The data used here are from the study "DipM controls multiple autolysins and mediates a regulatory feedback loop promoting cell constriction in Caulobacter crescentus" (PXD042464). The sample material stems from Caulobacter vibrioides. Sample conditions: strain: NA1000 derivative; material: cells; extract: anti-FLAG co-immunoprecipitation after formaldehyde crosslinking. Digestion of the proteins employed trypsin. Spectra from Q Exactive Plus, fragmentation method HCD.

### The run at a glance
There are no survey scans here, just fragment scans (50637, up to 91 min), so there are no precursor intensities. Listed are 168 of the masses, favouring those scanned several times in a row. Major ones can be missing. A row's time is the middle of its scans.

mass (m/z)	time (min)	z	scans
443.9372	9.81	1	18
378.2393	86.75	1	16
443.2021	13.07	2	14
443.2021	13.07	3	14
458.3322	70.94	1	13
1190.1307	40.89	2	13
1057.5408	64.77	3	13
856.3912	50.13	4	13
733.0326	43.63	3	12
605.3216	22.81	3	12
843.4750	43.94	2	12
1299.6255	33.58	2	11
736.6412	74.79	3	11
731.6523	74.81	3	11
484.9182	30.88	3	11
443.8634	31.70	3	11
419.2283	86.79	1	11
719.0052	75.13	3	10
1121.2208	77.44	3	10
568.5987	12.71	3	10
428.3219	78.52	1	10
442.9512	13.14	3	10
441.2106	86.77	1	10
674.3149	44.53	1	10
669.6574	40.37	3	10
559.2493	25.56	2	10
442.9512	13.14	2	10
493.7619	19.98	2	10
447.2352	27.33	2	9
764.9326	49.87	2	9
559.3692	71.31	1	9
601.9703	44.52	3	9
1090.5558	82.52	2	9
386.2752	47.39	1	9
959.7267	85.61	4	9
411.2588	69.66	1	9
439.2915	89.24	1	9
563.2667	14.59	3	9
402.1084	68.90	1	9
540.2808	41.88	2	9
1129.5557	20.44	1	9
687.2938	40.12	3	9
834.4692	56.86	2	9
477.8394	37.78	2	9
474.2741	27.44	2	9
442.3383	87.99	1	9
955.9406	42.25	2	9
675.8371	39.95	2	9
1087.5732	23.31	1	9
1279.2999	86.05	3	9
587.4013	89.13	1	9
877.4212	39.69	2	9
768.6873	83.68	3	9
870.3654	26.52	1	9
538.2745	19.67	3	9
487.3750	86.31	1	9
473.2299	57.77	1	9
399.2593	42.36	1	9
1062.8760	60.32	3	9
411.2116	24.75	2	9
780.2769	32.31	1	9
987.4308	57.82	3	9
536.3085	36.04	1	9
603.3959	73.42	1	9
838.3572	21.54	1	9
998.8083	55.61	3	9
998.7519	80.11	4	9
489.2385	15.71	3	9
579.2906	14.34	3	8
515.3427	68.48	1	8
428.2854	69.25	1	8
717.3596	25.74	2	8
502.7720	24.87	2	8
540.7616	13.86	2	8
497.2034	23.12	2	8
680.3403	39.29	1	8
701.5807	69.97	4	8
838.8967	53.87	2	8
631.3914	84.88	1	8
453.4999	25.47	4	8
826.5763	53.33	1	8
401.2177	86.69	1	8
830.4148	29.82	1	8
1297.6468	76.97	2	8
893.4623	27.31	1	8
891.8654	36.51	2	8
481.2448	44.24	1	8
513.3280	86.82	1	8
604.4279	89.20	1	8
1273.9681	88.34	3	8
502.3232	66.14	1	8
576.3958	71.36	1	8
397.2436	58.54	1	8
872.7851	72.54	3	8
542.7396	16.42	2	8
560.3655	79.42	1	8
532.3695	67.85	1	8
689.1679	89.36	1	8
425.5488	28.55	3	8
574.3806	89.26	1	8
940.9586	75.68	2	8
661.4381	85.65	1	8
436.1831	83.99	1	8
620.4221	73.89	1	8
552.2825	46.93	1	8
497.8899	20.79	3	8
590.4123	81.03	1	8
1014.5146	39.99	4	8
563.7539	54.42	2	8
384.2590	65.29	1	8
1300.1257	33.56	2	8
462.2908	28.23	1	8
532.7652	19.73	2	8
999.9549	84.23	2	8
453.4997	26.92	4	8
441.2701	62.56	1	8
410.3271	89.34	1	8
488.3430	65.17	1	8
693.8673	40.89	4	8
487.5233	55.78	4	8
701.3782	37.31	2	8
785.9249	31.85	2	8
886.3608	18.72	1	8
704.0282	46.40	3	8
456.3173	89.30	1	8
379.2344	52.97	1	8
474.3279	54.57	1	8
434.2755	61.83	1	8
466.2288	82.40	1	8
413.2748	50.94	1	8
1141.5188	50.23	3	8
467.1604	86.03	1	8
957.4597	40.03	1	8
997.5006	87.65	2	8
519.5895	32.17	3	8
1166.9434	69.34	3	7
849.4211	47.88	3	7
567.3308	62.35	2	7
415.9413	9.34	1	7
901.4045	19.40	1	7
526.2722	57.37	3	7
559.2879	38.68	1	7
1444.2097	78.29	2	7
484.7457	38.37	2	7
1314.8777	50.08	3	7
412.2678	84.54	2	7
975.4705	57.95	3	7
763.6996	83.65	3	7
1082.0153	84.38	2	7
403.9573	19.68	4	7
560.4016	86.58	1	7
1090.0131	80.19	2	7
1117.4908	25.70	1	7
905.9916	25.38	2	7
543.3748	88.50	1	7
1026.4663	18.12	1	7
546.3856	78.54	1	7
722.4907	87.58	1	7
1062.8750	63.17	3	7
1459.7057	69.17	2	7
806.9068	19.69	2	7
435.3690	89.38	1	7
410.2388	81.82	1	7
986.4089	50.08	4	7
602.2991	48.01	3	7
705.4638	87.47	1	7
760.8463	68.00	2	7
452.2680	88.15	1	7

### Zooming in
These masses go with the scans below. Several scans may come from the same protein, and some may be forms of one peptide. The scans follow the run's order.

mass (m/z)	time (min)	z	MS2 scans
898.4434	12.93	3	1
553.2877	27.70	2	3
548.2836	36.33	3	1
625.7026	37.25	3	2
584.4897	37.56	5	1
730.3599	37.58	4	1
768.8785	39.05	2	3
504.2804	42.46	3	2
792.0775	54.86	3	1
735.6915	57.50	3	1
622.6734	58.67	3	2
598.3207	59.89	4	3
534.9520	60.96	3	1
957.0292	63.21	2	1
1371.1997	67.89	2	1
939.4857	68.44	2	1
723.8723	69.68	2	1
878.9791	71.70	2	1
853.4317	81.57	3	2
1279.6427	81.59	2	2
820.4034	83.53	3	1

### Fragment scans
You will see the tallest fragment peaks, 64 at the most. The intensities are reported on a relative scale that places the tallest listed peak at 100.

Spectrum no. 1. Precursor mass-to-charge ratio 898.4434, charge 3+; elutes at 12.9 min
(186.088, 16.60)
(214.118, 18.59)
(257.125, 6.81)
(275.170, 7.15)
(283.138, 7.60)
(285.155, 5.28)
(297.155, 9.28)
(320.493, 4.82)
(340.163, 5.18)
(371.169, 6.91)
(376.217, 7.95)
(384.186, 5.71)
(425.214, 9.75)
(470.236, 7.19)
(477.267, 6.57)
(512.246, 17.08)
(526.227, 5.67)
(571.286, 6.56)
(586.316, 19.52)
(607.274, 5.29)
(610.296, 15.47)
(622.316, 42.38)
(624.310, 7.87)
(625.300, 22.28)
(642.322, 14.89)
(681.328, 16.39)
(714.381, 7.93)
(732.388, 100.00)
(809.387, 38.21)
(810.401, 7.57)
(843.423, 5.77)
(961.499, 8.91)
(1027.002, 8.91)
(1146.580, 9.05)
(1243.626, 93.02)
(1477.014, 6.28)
Annotated peaks: 275.170 is y2 | 376.217 is y3 | 477.267 is y4 | 732.388 is y7 | 961.499 is y9 | 1146.580 is y11 | 1243.626 is y12 | 622.316 is y12 2+ | 214.118 is b2 | 285.155 is b3 | 470.236 is b5 | 571.286 is b6 | 642.322 is b7 | 810.401 is b9 | 714.381 is y7-H2O | 843.423 is y8-NH3 | 624.310 is b7-H2O | 625.300 is b7-NH3 | 186.088 is int(NA) | 257.125 is int(QQ) | 283.138 is int(QPG) | 297.155 is int(PAQ) | 371.169 is int(NAGQ) | 384.186 is int(PGQT) | 425.214 is int(PAQQ) | 512.246 is int(PGQTQ) | 586.316 is int(PGTTTK) | 610.296 is int(PAQQGQ)
Ranked matches:
#1 VNAGQTAPAQQGQAQPGQTQPGTTTKQ: 99%
Source protein: Tat pathway signal sequence domain protein (CCNA_03909, A0A0H3ID02)

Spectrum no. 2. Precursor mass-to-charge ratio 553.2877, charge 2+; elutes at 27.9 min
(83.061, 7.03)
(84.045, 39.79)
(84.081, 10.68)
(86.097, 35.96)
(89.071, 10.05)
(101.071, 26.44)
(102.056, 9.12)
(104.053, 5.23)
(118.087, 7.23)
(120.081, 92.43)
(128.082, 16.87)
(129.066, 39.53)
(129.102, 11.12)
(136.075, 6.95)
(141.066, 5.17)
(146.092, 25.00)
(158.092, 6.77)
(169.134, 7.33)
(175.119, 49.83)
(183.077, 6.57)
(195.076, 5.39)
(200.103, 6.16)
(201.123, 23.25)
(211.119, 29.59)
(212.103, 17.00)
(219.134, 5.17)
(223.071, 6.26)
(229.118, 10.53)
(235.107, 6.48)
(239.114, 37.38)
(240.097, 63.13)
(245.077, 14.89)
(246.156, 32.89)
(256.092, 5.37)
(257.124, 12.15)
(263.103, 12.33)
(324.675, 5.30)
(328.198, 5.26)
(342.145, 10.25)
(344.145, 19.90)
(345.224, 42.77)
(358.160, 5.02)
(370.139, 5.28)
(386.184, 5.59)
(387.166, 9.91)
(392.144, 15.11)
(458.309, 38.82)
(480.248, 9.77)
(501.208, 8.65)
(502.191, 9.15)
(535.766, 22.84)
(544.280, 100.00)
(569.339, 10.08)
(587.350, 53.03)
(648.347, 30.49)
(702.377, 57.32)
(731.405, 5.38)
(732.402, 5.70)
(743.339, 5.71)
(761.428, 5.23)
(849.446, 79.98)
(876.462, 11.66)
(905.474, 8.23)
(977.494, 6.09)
Annotated peaks: 175.119 is y1 | 246.156 is y2 | 345.224 is y3 | 458.309 is y4 | 587.350 is y5 | 702.377 is y6 | 849.446 is y7 | 977.494 is y8 | 257.124 is b2 | 158.092 is y1-NH3 | 328.198 is y3-NH3 | 569.339 is y5-H2O | 480.248 is y8-H2O 2+ | 239.114 is b2-H2O | 240.097 is b2-NH3 | 386.184 is b3-H2O | 387.166 is b3-NH3 | 501.208 is b4-H2O | 502.191 is b4-NH3 | 743.339 is b6-H2O | 101.071 is a1 | 544.280 is precursor-H2O 2+ | 235.107 is int(FD-CO) | 245.077 is int(DE) | 263.103 is int(FD) | 358.160 is int(DEI) | 392.144 is int(FDE) | 84.045 is E-H2O immonium | 86.097 is L/I immonium | 102.056 is E immonium | 120.081 is F immonium
Ranked matches:
#1 QQFDEIVAR: 99%
Source protein: MA superfamily peptidase (CCNA_01122, A0A0H3C6I6)

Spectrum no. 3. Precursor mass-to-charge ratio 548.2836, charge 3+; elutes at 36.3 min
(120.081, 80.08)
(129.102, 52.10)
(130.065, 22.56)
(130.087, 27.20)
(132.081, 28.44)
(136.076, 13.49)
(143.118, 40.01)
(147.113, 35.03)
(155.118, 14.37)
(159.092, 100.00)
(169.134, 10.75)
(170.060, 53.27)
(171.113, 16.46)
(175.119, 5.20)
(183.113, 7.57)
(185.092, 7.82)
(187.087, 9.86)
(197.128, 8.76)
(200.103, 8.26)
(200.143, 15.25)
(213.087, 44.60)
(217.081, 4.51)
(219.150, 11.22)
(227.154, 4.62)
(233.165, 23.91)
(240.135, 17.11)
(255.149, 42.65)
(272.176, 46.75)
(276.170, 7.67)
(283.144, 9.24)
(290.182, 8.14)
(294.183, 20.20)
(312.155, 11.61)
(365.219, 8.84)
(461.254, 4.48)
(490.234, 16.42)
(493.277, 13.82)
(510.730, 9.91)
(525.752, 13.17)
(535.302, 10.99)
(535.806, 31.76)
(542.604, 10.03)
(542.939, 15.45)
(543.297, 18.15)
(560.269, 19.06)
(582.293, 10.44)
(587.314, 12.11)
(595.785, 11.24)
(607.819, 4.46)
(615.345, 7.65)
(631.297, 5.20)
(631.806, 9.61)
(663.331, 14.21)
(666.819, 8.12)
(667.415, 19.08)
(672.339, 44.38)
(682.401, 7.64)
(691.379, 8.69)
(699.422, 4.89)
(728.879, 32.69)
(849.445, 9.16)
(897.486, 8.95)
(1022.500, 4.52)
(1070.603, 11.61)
Annotated peaks: 147.113 is y1 | 294.183 is y2 | 365.219 is y3 | 183.113 is y3 2+ | 493.277 is y5 | 543.297 is y10 2+ | 607.819 is y11 2+ | 672.339 is y12 2+ | 728.879 is y13 2+ | 129.102 is y1-H2O | 130.087 is y1-NH3 | 276.170 is y2-H2O | 663.331 is y12-H2O 2+ | 510.730 is b8-NH3 2+ | 595.785 is b10-NH3 2+ | 631.297 is b11-NH3 2+ | 666.819 is b12-NH3 2+ | 272.176 is a2 | 542.604 is precursor-NH3 3+ | 143.118 is int(LG-CO) | 171.113 is int(LG) | 200.103 is int(GAA) | 120.081 is F immonium | 159.092 is W immonium | 542.939 is precursor-NH3 3+ isotope
Ranked matches:
#1 WLEEARDHLGAAFK: 99%
Source protein: MA superfamily peptidase (CCNA_01122, A0A0H3C6I6)

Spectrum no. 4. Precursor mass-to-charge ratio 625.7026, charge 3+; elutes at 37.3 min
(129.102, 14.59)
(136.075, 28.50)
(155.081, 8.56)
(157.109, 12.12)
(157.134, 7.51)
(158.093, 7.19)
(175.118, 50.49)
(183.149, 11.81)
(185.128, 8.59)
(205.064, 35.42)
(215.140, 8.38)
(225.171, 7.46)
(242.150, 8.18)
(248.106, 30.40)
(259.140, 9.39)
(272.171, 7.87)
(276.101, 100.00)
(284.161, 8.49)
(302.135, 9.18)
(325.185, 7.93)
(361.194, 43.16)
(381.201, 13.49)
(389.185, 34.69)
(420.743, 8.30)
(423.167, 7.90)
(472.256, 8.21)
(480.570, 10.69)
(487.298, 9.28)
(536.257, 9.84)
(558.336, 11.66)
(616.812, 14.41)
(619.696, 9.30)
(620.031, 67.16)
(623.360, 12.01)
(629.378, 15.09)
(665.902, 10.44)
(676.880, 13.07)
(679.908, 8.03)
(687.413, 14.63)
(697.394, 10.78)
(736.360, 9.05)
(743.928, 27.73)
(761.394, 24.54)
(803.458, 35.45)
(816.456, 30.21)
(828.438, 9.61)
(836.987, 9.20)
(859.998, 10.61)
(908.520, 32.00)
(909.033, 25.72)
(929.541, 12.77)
Annotated peaks: 175.118 is y1 | 687.413 is y6 | 816.456 is y7 | 929.541 is y8 | 676.880 is y13 2+ | 803.458 is y15 2+ | 859.998 is y16 2+ | 623.360 is b12 2+ | 743.928 is b14 2+ | 157.109 is y1-H2O | 158.093 is y1-NH3 | 259.140 is y2-NH3 | 619.696 is precursor-H2O 3+ | 620.031 is precursor-NH3 3+
Ranked matches:
#1 RLPRPPSAAIEGLQITR: 99%
Source protein: MA superfamily peptidase (CCNA_01122, A0A0H3C6I6)

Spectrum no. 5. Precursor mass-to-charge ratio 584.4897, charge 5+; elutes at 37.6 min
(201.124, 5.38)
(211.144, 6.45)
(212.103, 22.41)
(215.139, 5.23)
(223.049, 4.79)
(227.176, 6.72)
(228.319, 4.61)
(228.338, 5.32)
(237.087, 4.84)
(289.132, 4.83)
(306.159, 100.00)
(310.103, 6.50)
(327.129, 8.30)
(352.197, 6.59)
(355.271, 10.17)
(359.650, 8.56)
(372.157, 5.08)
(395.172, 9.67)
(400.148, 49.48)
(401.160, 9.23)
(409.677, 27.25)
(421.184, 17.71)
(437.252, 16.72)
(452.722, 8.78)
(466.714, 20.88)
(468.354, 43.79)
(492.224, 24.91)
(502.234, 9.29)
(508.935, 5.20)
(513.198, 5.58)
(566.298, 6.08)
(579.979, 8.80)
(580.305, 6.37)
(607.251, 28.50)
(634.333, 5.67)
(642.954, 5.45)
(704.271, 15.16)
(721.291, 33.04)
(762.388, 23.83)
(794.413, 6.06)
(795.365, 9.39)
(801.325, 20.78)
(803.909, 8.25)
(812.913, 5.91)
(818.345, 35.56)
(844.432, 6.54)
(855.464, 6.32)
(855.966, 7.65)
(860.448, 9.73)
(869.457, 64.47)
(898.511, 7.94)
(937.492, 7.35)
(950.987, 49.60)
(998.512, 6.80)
Annotated peaks: 306.159 is y2 | 421.184 is y3 | 492.224 is y4 | 607.251 is y5 | 721.291 is y6 | 818.345 is y7 | 409.677 is y7 2+ | 215.139 is b2 | 352.197 is b3 | 566.298 is b5 | 795.365 is b7 | 466.714 is b8 2+ | 502.234 is b9 2+ | 812.913 is b15 2+ | 869.457 is b16 2+ | 579.979 is b16 3+ | 950.987 is b17 2+ | 634.333 is b17 3+ | 289.132 is y2-NH3 | 704.271 is y6-NH3 | 801.325 is y7-NH3 | 401.160 is y7-NH3 2+ | 803.909 is b15-H2O 2+ | 860.448 is b16-H2O 2+ | 201.124 is int(LS) | 211.144 is int(PL) | 212.103 is int(PN) | 327.129 is int(PND)
Ranked matches:
#1 TLHDVNDHAPARPLSLYISPNDADMR: 99%
Source protein: MA superfamily peptidase (CCNA_01122, A0A0H3C6I6)

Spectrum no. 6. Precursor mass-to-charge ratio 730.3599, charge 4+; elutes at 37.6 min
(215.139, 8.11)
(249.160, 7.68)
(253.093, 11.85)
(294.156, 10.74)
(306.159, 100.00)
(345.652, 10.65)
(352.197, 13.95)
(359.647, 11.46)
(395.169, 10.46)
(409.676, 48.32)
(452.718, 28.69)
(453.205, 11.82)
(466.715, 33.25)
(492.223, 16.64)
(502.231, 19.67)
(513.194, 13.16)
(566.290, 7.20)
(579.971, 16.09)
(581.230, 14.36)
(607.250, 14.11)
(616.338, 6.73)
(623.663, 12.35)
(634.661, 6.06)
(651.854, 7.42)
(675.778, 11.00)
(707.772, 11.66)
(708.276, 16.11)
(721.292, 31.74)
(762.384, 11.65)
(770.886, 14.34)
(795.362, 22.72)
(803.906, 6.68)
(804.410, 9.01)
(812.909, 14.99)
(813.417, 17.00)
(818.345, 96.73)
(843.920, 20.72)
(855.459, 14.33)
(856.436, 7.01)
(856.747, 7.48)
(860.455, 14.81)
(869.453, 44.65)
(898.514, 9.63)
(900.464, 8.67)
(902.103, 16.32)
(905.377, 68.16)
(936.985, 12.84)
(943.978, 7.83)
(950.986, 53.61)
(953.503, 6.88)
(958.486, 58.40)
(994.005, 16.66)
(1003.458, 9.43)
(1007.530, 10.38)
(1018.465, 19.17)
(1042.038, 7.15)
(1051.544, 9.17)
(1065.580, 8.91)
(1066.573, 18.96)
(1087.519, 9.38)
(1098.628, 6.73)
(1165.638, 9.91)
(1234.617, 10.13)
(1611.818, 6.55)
Same neutral mass as scan 5, in a different charge state and at about the same time. The peaks in common include that scan's b16 3+, b17 2+, y2, y4, y5, y6, y7 and y7 2+.
Annotated peaks: 306.159 is y2 | 492.223 is y4 | 607.250 is y5 | 721.292 is y6 | 818.345 is y7 | 409.676 is y7 2+ | 905.377 is y8 | 1018.465 is y9 | 958.486 is y17 2+ | 994.005 is y18 2+ | 902.103 is y24 3+ | 215.139 is b2 | 352.197 is b3 | 566.290 is b5 | 795.362 is b7 | 466.715 is b8 2+ | 1003.458 is b9 | 502.231 is b9 2+ | 812.909 is b15 2+ | 869.453 is b16 2+ | 579.971 is b16 3+ | 950.986 is b17 2+ | 1007.530 is b18 2+ | 803.906 is b15-H2O 2+ | 860.455 is b16-H2O 2+ | 1042.038 is b19-H2O 2+ | 253.093 is int(HD) | 513.194 is int(PNDAD) | 804.410 is b15-H2O 2+ isotope | 813.417 is b15 2+ isotope
Ranked matches:
#1 TLHDVNDHAPARPLSLYISPNDADMR: 99%
Source protein: MA superfamily peptidase (CCNA_01122, A0A0H3C6I6)

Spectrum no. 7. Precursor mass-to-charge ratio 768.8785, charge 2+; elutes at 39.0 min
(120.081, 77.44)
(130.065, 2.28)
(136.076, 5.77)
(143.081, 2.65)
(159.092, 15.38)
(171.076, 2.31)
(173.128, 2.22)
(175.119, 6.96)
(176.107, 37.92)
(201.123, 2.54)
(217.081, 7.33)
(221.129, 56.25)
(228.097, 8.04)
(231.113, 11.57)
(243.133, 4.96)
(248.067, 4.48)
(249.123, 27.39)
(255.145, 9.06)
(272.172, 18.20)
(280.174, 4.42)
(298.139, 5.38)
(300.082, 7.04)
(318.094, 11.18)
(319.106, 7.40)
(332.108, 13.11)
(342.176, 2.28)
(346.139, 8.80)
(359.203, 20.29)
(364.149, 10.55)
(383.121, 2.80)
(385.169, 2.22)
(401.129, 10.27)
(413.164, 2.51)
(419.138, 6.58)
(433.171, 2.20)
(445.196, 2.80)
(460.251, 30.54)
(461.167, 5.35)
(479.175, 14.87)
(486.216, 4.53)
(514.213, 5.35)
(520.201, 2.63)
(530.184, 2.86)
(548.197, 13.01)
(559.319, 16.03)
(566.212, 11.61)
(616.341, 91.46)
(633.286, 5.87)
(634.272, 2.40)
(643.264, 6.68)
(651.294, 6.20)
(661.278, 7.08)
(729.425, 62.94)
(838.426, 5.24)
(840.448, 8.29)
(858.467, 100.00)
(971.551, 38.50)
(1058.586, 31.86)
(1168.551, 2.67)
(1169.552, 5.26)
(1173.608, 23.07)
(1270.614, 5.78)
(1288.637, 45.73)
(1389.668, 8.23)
Annotated peaks: 175.119 is y1 | 272.172 is y2 | 359.203 is y3 | 460.251 is y4 | 559.319 is y5 | 616.341 is y6 | 729.425 is y7 | 858.467 is y8 | 971.551 is y9 | 1058.586 is y10 | 1173.608 is y11 | 1288.637 is y12 | 249.123 is b2 | 364.149 is b3 | 479.175 is b4 | 566.212 is b5 | 255.145 is y2-NH3 | 342.176 is y3-NH3 | 231.113 is b2-H2O | 346.139 is b3-H2O | 461.167 is b4-H2O | 548.197 is b5-H2O | 661.278 is b6-H2O | 221.129 is a2 | 173.128 is int(SI-CO) | 201.123 is int(SI) | 217.081 is int(TD) | 243.133 is int(IE) | 300.082 is int(DDS-H2O) | 318.094 is int(DDS) | 332.108 is int(TDD) | 419.138 is int(TDDS) | 445.196 is int(DSIE) | 120.081 is F immonium
Ranked matches:
#1 FTDDSIELGVTSPR: 99%
Source protein: MA superfamily peptidase (CCNA_01122, A0A0H3C6I6)

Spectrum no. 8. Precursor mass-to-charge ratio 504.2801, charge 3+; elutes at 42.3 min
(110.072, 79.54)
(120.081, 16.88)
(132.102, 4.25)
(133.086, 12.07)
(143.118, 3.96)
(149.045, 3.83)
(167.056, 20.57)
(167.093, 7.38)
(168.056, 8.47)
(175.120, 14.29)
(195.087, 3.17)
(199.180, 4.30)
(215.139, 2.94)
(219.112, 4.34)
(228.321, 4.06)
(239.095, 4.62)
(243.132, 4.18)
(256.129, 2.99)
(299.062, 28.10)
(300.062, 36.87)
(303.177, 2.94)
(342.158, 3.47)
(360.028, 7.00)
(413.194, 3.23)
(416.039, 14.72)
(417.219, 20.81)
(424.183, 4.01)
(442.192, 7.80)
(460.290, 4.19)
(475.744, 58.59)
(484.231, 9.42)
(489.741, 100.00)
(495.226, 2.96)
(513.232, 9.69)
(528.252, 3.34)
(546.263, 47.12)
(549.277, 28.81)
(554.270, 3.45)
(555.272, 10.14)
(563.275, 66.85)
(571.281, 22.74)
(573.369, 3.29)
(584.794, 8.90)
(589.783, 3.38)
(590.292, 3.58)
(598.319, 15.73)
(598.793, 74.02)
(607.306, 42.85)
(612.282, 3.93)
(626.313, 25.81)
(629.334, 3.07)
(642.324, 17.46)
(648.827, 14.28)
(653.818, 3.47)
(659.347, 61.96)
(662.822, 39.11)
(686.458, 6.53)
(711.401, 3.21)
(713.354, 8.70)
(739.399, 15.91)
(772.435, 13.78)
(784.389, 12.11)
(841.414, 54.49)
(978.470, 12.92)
Annotated peaks: 175.120 is y1 | 303.177 is y2 | 417.219 is y3 | 546.263 is y4 | 659.347 is y5 | 772.435 is y6 | 555.272 is b6 | 626.313 is b7 | 739.399 is b8 | 528.252 is y4-H2O | 642.324 is y5-NH3 | 598.319 is a7 | 711.401 is a8 | 256.129 is int(PAS) | 442.192 is int(PASAD) | 513.232 is int(PASADA)
Ranked matches:
#1 LPASADALILENQR: 99%
Source protein: MA superfamily peptidase (CCNA_01122, A0A0H3C6I6)

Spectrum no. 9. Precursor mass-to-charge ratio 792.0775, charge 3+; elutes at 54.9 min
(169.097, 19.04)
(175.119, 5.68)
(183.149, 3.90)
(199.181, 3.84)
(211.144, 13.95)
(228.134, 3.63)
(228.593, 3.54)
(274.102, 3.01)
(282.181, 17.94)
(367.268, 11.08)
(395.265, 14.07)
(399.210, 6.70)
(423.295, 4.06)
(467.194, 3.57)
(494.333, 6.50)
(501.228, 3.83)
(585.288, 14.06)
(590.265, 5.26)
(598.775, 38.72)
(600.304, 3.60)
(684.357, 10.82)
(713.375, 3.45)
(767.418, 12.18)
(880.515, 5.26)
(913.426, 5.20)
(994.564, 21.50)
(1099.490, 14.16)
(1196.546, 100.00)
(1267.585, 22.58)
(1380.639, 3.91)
Annotated peaks: 175.119 is y1 | 399.210 is y3 | 585.288 is y4 | 684.357 is y5 | 913.426 is y7 | 1099.490 is y9 | 1196.546 is y10 | 598.775 is y10 2+ | 1267.585 is y11 | 169.097 is b2 | 282.181 is b3 | 395.265 is b4 | 494.333 is b5 | 880.515 is b9 | 994.564 is b10 | 590.265 is y10-NH3 2+ | 367.268 is a4 | 183.149 is int(PL-CO) | 211.144 is int(PL) | 228.134 is int(LN) | 274.102 is int(TGD) | 423.295 is int(PLIV)
Ranked matches:
#1 APLIVTGDLNIAPGENDVWSHR: 99%
Source protein: Exodeoxyribonuclease III (CCNA_03821, A0A0H3CG43)

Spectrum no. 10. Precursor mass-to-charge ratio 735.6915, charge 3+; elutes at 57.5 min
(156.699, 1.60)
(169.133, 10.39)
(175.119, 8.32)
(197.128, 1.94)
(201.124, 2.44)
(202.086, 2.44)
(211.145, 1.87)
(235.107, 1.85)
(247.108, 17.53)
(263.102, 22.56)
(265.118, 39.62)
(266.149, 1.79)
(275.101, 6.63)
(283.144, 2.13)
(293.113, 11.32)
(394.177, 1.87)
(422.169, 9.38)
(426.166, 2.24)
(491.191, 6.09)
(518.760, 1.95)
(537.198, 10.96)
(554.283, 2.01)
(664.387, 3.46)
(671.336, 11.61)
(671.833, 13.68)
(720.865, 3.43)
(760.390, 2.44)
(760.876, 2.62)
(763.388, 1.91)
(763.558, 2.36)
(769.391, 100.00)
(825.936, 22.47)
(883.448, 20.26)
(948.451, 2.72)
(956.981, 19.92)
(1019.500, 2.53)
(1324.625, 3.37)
Annotated peaks: 175.119 is y1 | 664.387 is y5 | 518.760 is y9 2+ | 554.283 is y10 2+ | 671.336 is y12 2+ | 720.865 is y13 2+ | 769.391 is y14 2+ | 825.936 is y15 2+ | 883.448 is y16 2+ | 956.981 is y17 2+ | 293.113 is b2 | 948.451 is y8-NH3 | 1019.500 is y9-NH3 | 1324.625 is y12-NH3 | 760.390 is y14-H2O 2+ | 760.876 is y14-NH3 2+ | 275.101 is b2-H2O | 422.169 is b3-H2O | 537.198 is b4-H2O | 265.118 is a2 | 169.133 is int(PV-CO) | 197.128 is int(PV) | 211.145 is int(LP) | 235.107 is int(SF) | 263.102 is int(FD) | 426.166 is int(YFD) | 671.833 is y12 2+ isotope
Ranked matches:
#1 EYFDLPVSFAAGEDRVYAR: 99%
Source protein: Tat pathway signal sequence domain protein (CCNA_03909, A0A0H3ID02)

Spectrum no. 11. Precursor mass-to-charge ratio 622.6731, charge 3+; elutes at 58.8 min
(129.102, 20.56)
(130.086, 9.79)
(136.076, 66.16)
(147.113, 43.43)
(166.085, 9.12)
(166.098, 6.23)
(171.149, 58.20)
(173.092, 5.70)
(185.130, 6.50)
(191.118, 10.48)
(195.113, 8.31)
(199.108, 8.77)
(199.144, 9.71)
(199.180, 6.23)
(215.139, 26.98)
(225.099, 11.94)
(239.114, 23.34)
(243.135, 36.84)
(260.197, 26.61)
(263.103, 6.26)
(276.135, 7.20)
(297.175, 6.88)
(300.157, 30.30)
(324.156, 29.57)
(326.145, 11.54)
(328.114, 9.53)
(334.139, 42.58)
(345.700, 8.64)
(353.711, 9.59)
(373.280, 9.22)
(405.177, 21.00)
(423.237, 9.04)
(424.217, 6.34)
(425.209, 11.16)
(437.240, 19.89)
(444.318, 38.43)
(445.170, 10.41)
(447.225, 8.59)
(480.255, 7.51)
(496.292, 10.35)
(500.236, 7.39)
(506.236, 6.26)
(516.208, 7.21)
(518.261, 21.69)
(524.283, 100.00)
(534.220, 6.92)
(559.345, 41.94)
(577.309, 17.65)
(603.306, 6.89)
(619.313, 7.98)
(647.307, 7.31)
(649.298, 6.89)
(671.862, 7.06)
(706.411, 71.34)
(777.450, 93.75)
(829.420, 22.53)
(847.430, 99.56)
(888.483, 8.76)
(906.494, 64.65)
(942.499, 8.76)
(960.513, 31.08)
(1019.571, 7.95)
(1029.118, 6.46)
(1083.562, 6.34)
Annotated peaks: 147.113 is y1 | 260.197 is y2 | 373.280 is y3 | 444.318 is y4 | 559.345 is y5 | 706.411 is y6 | 353.711 is y6 2+ | 777.450 is y7 | 906.494 is y8 | 1019.571 is y9 | 671.862 is y12 2+ | 199.144 is b2 | 423.237 is b4 | 524.283 is b5 | 847.430 is b8 | 424.217 is b8 2+ | 960.513 is b9 | 129.102 is y1-H2O | 130.086 is y1-NH3 | 888.483 is y8-H2O | 829.420 is b8-H2O | 942.499 is b9-H2O | 171.149 is a2 | 496.292 is a5 | 185.130 is int(AL) | 195.113 is int(PP) | 199.108 is int(TP) | 215.139 is int(EL-CO) | 225.099 is int(SH) | 239.114 is int(HT) | 243.135 is int(EL) | 263.103 is int(FD) | 300.157 is int(DAL) | 324.156 is int(PPE) | 326.145 is int(SHT) | 334.139 is int(AFD) | 405.177 is int(AFDA) | 437.240 is int(PPEL) | 447.225 is int(FDAL)
Ranked matches:
#1 VVSHTPPELEAFDALIK: 99%
Source protein: Exodeoxyribonuclease III (CCNA_03821, A0A0H3CG43)

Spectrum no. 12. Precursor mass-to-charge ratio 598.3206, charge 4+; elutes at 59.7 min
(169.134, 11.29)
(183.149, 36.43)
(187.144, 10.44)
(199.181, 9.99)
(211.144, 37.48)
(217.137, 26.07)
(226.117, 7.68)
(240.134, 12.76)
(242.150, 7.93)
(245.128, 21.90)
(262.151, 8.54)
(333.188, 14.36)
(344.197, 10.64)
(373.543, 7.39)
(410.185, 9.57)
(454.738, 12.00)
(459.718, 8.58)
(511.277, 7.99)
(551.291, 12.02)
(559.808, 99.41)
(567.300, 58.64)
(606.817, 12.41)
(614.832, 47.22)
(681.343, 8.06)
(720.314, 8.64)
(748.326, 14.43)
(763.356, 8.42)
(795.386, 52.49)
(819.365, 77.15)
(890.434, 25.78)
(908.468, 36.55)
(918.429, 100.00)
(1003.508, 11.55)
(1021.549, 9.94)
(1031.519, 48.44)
Annotated peaks: 262.151 is y2 | 333.188 is y3 | 567.300 is y5 | 681.343 is y6 | 795.386 is y7 | 908.468 is y8 | 454.738 is y8 2+ | 1021.549 is y9 | 511.277 is y9 2+ | 559.808 is y10 2+ | 373.543 is y10 3+ | 748.326 is b6 | 819.365 is b7 | 410.185 is b7 2+ | 918.429 is b8 | 459.718 is b8 2+ | 1031.519 is b9 | 551.291 is y10-NH3 2+ | 614.832 is y11-H2O 2+ | 890.434 is a8 | 183.149 is int(PL-CO) | 211.144 is int(PL) | 226.117 is int(QP) | 242.150 is int(LQ)
Ranked matches:
#1 DRFEEAAVLLQPLLNNPHASR: 99%
Source protein: MA superfamily peptidase (CCNA_01122, A0A0H3C6I6)

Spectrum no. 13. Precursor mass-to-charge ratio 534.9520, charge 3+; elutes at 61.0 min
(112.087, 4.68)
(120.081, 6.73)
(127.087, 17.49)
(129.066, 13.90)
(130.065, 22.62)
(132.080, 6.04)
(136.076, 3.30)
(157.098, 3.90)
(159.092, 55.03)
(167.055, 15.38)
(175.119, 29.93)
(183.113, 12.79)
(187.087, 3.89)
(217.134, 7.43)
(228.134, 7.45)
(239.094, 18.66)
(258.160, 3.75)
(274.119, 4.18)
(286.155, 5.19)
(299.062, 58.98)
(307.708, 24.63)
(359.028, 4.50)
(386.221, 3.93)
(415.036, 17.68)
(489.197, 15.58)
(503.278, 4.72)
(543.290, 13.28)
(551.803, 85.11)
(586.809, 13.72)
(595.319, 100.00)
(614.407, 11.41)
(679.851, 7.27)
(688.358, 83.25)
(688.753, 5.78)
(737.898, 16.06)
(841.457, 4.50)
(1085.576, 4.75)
Annotated peaks: 175.119 is y1 | 614.407 is y5 | 307.708 is y5 2+ | 503.278 is y8 2+ | 551.803 is y9 2+ | 595.319 is y10 2+ | 688.358 is y11 2+ | 737.898 is y12 2+ | 129.066 is b2 | 228.134 is b3 | 841.457 is y7-NH3 | 1085.576 is y9-NH3 | 543.290 is y9-NH3 2+ | 586.809 is y10-NH3 2+ | 679.851 is y11-NH3 2+ | 258.160 is int(VW-CO) | 274.119 is int(WS) | 286.155 is int(VW) | 489.197 is int(PFED) | 112.087 is R-NH3 immonium | 120.081 is F immonium | 159.092 is W immonium
Ranked matches:
#1 GAVWSPFEDILGRR: 99%
Source protein: MA superfamily peptidase (CCNA_01122, A0A0H3C6I6)

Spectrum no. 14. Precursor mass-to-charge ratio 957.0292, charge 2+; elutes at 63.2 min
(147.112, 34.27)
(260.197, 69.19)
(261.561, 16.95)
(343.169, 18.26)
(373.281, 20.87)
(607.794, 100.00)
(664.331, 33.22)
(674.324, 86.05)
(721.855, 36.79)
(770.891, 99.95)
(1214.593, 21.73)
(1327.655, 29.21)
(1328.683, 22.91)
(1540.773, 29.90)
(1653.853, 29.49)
Annotated peaks: 147.112 is y1 | 260.197 is y2 | 373.281 is y3 | 343.169 is b3 | 674.324 is b6 | 1214.593 is b11 | 607.794 is b11 2+ | 1327.655 is b12 | 664.331 is b12 2+ | 1540.773 is b14 | 770.891 is b14 2+ | 1653.853 is b15
Ranked matches:
#1 RGEPAYPSENILNVLLK: 90%
Source protein: MA superfamily peptidase (CCNA_01122, A0A0H3C6I6)

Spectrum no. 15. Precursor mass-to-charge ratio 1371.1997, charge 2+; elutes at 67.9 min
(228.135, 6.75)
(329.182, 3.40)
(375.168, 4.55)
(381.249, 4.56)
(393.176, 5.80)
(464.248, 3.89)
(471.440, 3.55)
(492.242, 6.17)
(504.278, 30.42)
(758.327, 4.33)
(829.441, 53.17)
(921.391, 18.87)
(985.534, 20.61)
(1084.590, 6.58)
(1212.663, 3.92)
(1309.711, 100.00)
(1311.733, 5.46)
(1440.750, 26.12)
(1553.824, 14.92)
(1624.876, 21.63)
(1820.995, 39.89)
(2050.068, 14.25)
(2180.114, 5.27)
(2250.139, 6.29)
Annotated peaks: 504.278 is y4 | 829.441 is y7 | 985.534 is y9 | 1084.590 is y10 | 1212.663 is y12 | 1309.711 is y13 | 1440.750 is y14 | 1553.824 is y15 | 1624.876 is y16 | 1820.995 is y18 | 2050.068 is y21 | 2250.139 is y23 | 393.176 is b4 | 492.242 is b5 | 921.391 is b10 | 375.168 is b4-H2O | 464.248 is a5 | 228.135 is int(GAV) | 329.182 is int(ASAV) | 381.249 is int(PVAL)
Ranked matches:
#1 YASAVAEGGDPVALMPGAVGVPLDSLER: 90%
Source protein: MA superfamily peptidase (CCNA_01122, A0A0H3C6I6)

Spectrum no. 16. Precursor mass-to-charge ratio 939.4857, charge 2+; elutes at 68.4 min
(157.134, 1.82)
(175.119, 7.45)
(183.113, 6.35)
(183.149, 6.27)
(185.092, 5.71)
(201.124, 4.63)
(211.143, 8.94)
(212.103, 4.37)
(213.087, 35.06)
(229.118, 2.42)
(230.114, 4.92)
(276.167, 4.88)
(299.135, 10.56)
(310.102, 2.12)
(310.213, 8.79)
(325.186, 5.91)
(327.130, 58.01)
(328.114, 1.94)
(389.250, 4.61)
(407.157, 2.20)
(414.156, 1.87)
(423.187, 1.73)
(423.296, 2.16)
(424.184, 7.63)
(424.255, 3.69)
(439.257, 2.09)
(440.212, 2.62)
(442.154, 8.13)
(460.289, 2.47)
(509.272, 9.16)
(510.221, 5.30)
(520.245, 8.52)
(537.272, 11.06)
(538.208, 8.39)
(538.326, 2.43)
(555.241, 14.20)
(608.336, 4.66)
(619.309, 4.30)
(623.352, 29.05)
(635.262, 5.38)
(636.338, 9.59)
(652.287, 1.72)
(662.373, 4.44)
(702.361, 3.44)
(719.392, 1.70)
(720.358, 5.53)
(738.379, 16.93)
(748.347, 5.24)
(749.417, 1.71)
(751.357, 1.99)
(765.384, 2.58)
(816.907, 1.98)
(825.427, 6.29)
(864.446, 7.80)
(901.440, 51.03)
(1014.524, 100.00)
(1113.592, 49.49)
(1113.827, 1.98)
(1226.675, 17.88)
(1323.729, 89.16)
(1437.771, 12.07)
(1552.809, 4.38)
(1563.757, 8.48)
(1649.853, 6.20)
Annotated peaks: 175.119 is y1 | 276.167 is y2 | 389.250 is y3 | 460.289 is y4 | 623.352 is y5 | 738.379 is y6 | 901.440 is y7 | 1014.524 is y8 | 1113.592 is y9 | 1226.675 is y10 | 1323.729 is y11 | 662.373 is y11 2+ | 1437.771 is y12 | 719.392 is y12 2+ | 1552.809 is y13 | 1649.853 is y14 | 825.427 is y14 2+ | 229.118 is b2 | 555.241 is b5 | 652.287 is b6 | 765.384 is b7 | 864.446 is b8 | 423.187 is b4-H2O | 635.262 is b6-NH3 | 748.347 is b7-NH3 | 201.124 is a2 | 183.149 is int(PL-CO) | 185.092 is int(DP-CO) | 211.143 is int(PL) | 212.103 is int(NP) | 213.087 is int(DP) | 310.213 is int(PLV) | 325.186 is int(NPL) | 327.130 is int(PDN) | 328.114 is int(DPD) | 423.296 is int(PLVL) | 424.184 is int(PDNP) | 424.255 is int(NPLV) | 440.212 is int(DNPL) | 442.154 is int(DPDN) | 636.338 is int(PDNPLV)
Ranked matches:
#1 LDPDNPLVLYDYALTR: 99%
Source protein: MA superfamily peptidase (CCNA_01122, A0A0H3C6I6)

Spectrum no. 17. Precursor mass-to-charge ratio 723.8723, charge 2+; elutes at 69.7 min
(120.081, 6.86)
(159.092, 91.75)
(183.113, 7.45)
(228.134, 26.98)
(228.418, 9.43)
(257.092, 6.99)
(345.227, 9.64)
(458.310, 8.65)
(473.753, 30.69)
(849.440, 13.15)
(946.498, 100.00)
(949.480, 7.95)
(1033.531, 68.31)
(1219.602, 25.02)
Relative to scan 13, this peptide measures about 156.10 Da lighter. Shared peaks include scan 13's b3. Moved by the same mass, divided by the ion's charge: that scan's y5 to 458.310 (y4 here), y9 2+ to 473.753 (y8 2+ here).
Annotated peaks: 345.227 is y3 | 458.310 is y4 | 849.440 is y7 | 946.498 is y8 | 473.753 is y8 2+ | 1033.531 is y9 | 1219.602 is y10 | 228.134 is b3 | 120.081 is F immonium | 159.092 is W immonium
Ranked matches:
#1 GAVWSPFEDILGR: 99%
Source protein: MA superfamily peptidase (CCNA_01122, A0A0H3C6I6)

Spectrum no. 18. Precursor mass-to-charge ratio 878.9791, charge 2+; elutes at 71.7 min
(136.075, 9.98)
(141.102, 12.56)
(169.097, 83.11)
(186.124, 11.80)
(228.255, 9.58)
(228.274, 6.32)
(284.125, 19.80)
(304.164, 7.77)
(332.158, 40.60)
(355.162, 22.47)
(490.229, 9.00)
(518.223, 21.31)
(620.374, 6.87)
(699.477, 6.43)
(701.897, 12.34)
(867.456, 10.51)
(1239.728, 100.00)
Annotated peaks: 699.477 is y6 | 1239.728 is y11 | 620.374 is y11 2+ | 701.897 is y12 2+ | 284.125 is b3 | 355.162 is b4 | 518.223 is b5 | 490.229 is a5 | 141.102 is int(PA-CO) | 169.097 is int(PA) | 332.158 is int(PAY) | 136.075 is Y immonium
Ranked matches:
#1 GEPAYPSENILNVLLK: 90%
Source protein: MA superfamily peptidase (CCNA_01122, A0A0H3C6I6)

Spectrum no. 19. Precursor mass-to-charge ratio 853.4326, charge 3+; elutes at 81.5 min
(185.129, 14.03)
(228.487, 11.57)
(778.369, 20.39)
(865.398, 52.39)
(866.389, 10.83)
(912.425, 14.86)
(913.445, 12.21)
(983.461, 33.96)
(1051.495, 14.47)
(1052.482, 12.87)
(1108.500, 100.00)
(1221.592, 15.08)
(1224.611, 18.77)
Annotated peaks: 778.369 is y6 | 865.398 is y7 | 1051.495 is y8 | 1108.500 is y9 | 1221.592 is y10 | 185.129 is b2 | 912.425 is b9 | 983.461 is b10 | 1224.611 is b12
Ranked matches:
#1 IAADPTDVEALQILGWSC[+57.0215]MLQAR: 90%
Source protein: MA superfamily peptidase (CCNA_01122, A0A0H3C6I6)

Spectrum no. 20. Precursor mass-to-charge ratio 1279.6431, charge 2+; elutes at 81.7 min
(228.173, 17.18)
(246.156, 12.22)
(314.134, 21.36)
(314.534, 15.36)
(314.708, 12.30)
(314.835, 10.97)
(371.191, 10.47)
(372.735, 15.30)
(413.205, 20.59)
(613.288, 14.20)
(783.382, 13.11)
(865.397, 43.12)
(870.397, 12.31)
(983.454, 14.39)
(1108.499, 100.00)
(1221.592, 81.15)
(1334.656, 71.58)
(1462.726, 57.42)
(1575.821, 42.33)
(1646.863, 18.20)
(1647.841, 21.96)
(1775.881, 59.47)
Same neutral mass as scan 19, at another charge and at about the same time. Recurring here: scan 19's b10, y7, y9 and y10.
Annotated peaks: 246.156 is y2 | 865.397 is y7 | 1108.499 is y9 | 1221.592 is y10 | 1334.656 is y11 | 1462.726 is y12 | 1575.821 is y13 | 1646.863 is y14 | 1775.881 is y15 | 371.191 is b4 | 783.382 is b8 | 983.454 is b10 | 228.173 is a3 | 314.134 is int(DPT) | 413.205 is int(PTDV)
Ranked matches:
#1 IAADPTDVEALQILGWSC[+57.0215]MLQAR: 90%
Source protein: MA superfamily peptidase (CCNA_01122, A0A0H3C6I6)

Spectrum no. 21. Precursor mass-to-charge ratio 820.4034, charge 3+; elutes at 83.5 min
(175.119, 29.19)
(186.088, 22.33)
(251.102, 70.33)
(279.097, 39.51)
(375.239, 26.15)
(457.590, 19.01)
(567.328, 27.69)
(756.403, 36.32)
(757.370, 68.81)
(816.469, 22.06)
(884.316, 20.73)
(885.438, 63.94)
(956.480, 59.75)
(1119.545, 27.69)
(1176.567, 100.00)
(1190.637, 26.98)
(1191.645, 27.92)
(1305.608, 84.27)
Annotated peaks: 175.119 is y1 | 756.403 is y6 | 885.438 is y7 | 956.480 is y8 | 1119.545 is y9 | 1176.567 is y10 | 1305.608 is y11 | 186.088 is b2 | 567.328 is int(PAWLV)
Ranked matches:
#1 NAPAAYPAWLVEGYAEYFATVR: 90%
Source protein: MA superfamily peptidase (CCNA_01122, A0A0H3C6I6)

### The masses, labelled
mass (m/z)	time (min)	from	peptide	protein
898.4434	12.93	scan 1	VNAGQTAPAQQGQAQPGQTQPGTTTKQ	Tat pathway signal sequence domain protein (A0A0H3ID02)
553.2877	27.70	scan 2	QQFDEIVAR	MA superfamily peptidase (A0A0H3C6I6)
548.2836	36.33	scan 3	WLEEARDHLGAAFK	MA superfamily peptidase (A0A0H3C6I6)
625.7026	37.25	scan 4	RLPRPPSAAIEGLQITR	MA superfamily peptidase (A0A0H3C6I6)
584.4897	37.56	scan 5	TLHDVNDHAPARPLSLYISPNDADMR	MA superfamily peptidase (A0A0H3C6I6)
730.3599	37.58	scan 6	TLHDVNDHAPARPLSLYISPNDADMR	MA superfamily peptidase (A0A0H3C6I6)
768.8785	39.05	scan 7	FTDDSIELGVTSPR	MA superfamily peptidase (A0A0H3C6I6)
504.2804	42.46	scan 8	LPASADALILENQR	MA superfamily peptidase (A0A0H3C6I6)
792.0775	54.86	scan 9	APLIVTGDLNIAPGENDVWSHR	Exodeoxyribonuclease III (A0A0H3CG43)
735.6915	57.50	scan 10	EYFDLPVSFAAGEDRVYAR	Tat pathway signal sequence domain protein (A0A0H3ID02)
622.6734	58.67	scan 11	VVSHTPPELEAFDALIK	Exodeoxyribonuclease III (A0A0H3CG43)
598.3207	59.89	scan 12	DRFEEAAVLLQPLLNNPHASR	MA superfamily peptidase (A0A0H3C6I6)
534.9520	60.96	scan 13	GAVWSPFEDILGRR	MA superfamily peptidase (A0A0H3C6I6)
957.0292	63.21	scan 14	RGEPAYPSENILNVLLK	MA superfamily peptidase (A0A0H3C6I6)
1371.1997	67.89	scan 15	YASAVAEGGDPVALMPGAVGVPLDSLER	MA superfamily peptidase (A0A0H3C6I6)
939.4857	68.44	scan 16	LDPDNPLVLYDYALTR	MA superfamily peptidase (A0A0H3C6I6)
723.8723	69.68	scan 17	GAVWSPFEDILGR	MA superfamily peptidase (A0A0H3C6I6)
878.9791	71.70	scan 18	GEPAYPSENILNVLLK	MA superfamily peptidase (A0A0H3C6I6)
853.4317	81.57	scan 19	IAADPTDVEALQILGWSC[+57.0215]MLQAR	MA superfamily peptidase (A0A0H3C6I6)
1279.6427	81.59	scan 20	IAADPTDVEALQILGWSC[+57.0215]MLQAR	MA superfamily peptidase (A0A0H3C6I6)
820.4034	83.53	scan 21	NAPAAYPAWLVEGYAEYFATVR	MA superfamily peptidase (A0A0H3C6I6)

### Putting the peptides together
- Scans 1 and 10: 2 peptides of Tat pathway signal sequence domain protein (CCNA_03909, A0A0H3ID02). These scans cover residues 152-170 and 214-240 of its 240 residues.
- Scans 2, 3, 4, 5, 6, 7, 8, 12, 13, 14, 15, 16, 17, 18, 19, 20 and 21: 15 peptides of MA superfamily peptidase (CCNA_01122, A0A0H3C6I6). These scans cover residues 69-94, 143-178, 184-197, 233-260, 273-303, 358-380, 389-435, 458-478 and 486-494 of its 511 residues.
- Scans 9 and 11: 2 peptides of Exodeoxyribonuclease III (CCNA_03821, A0A0H3CG43). These scans cover residues 143-164 and 169-185 of its 268 residues.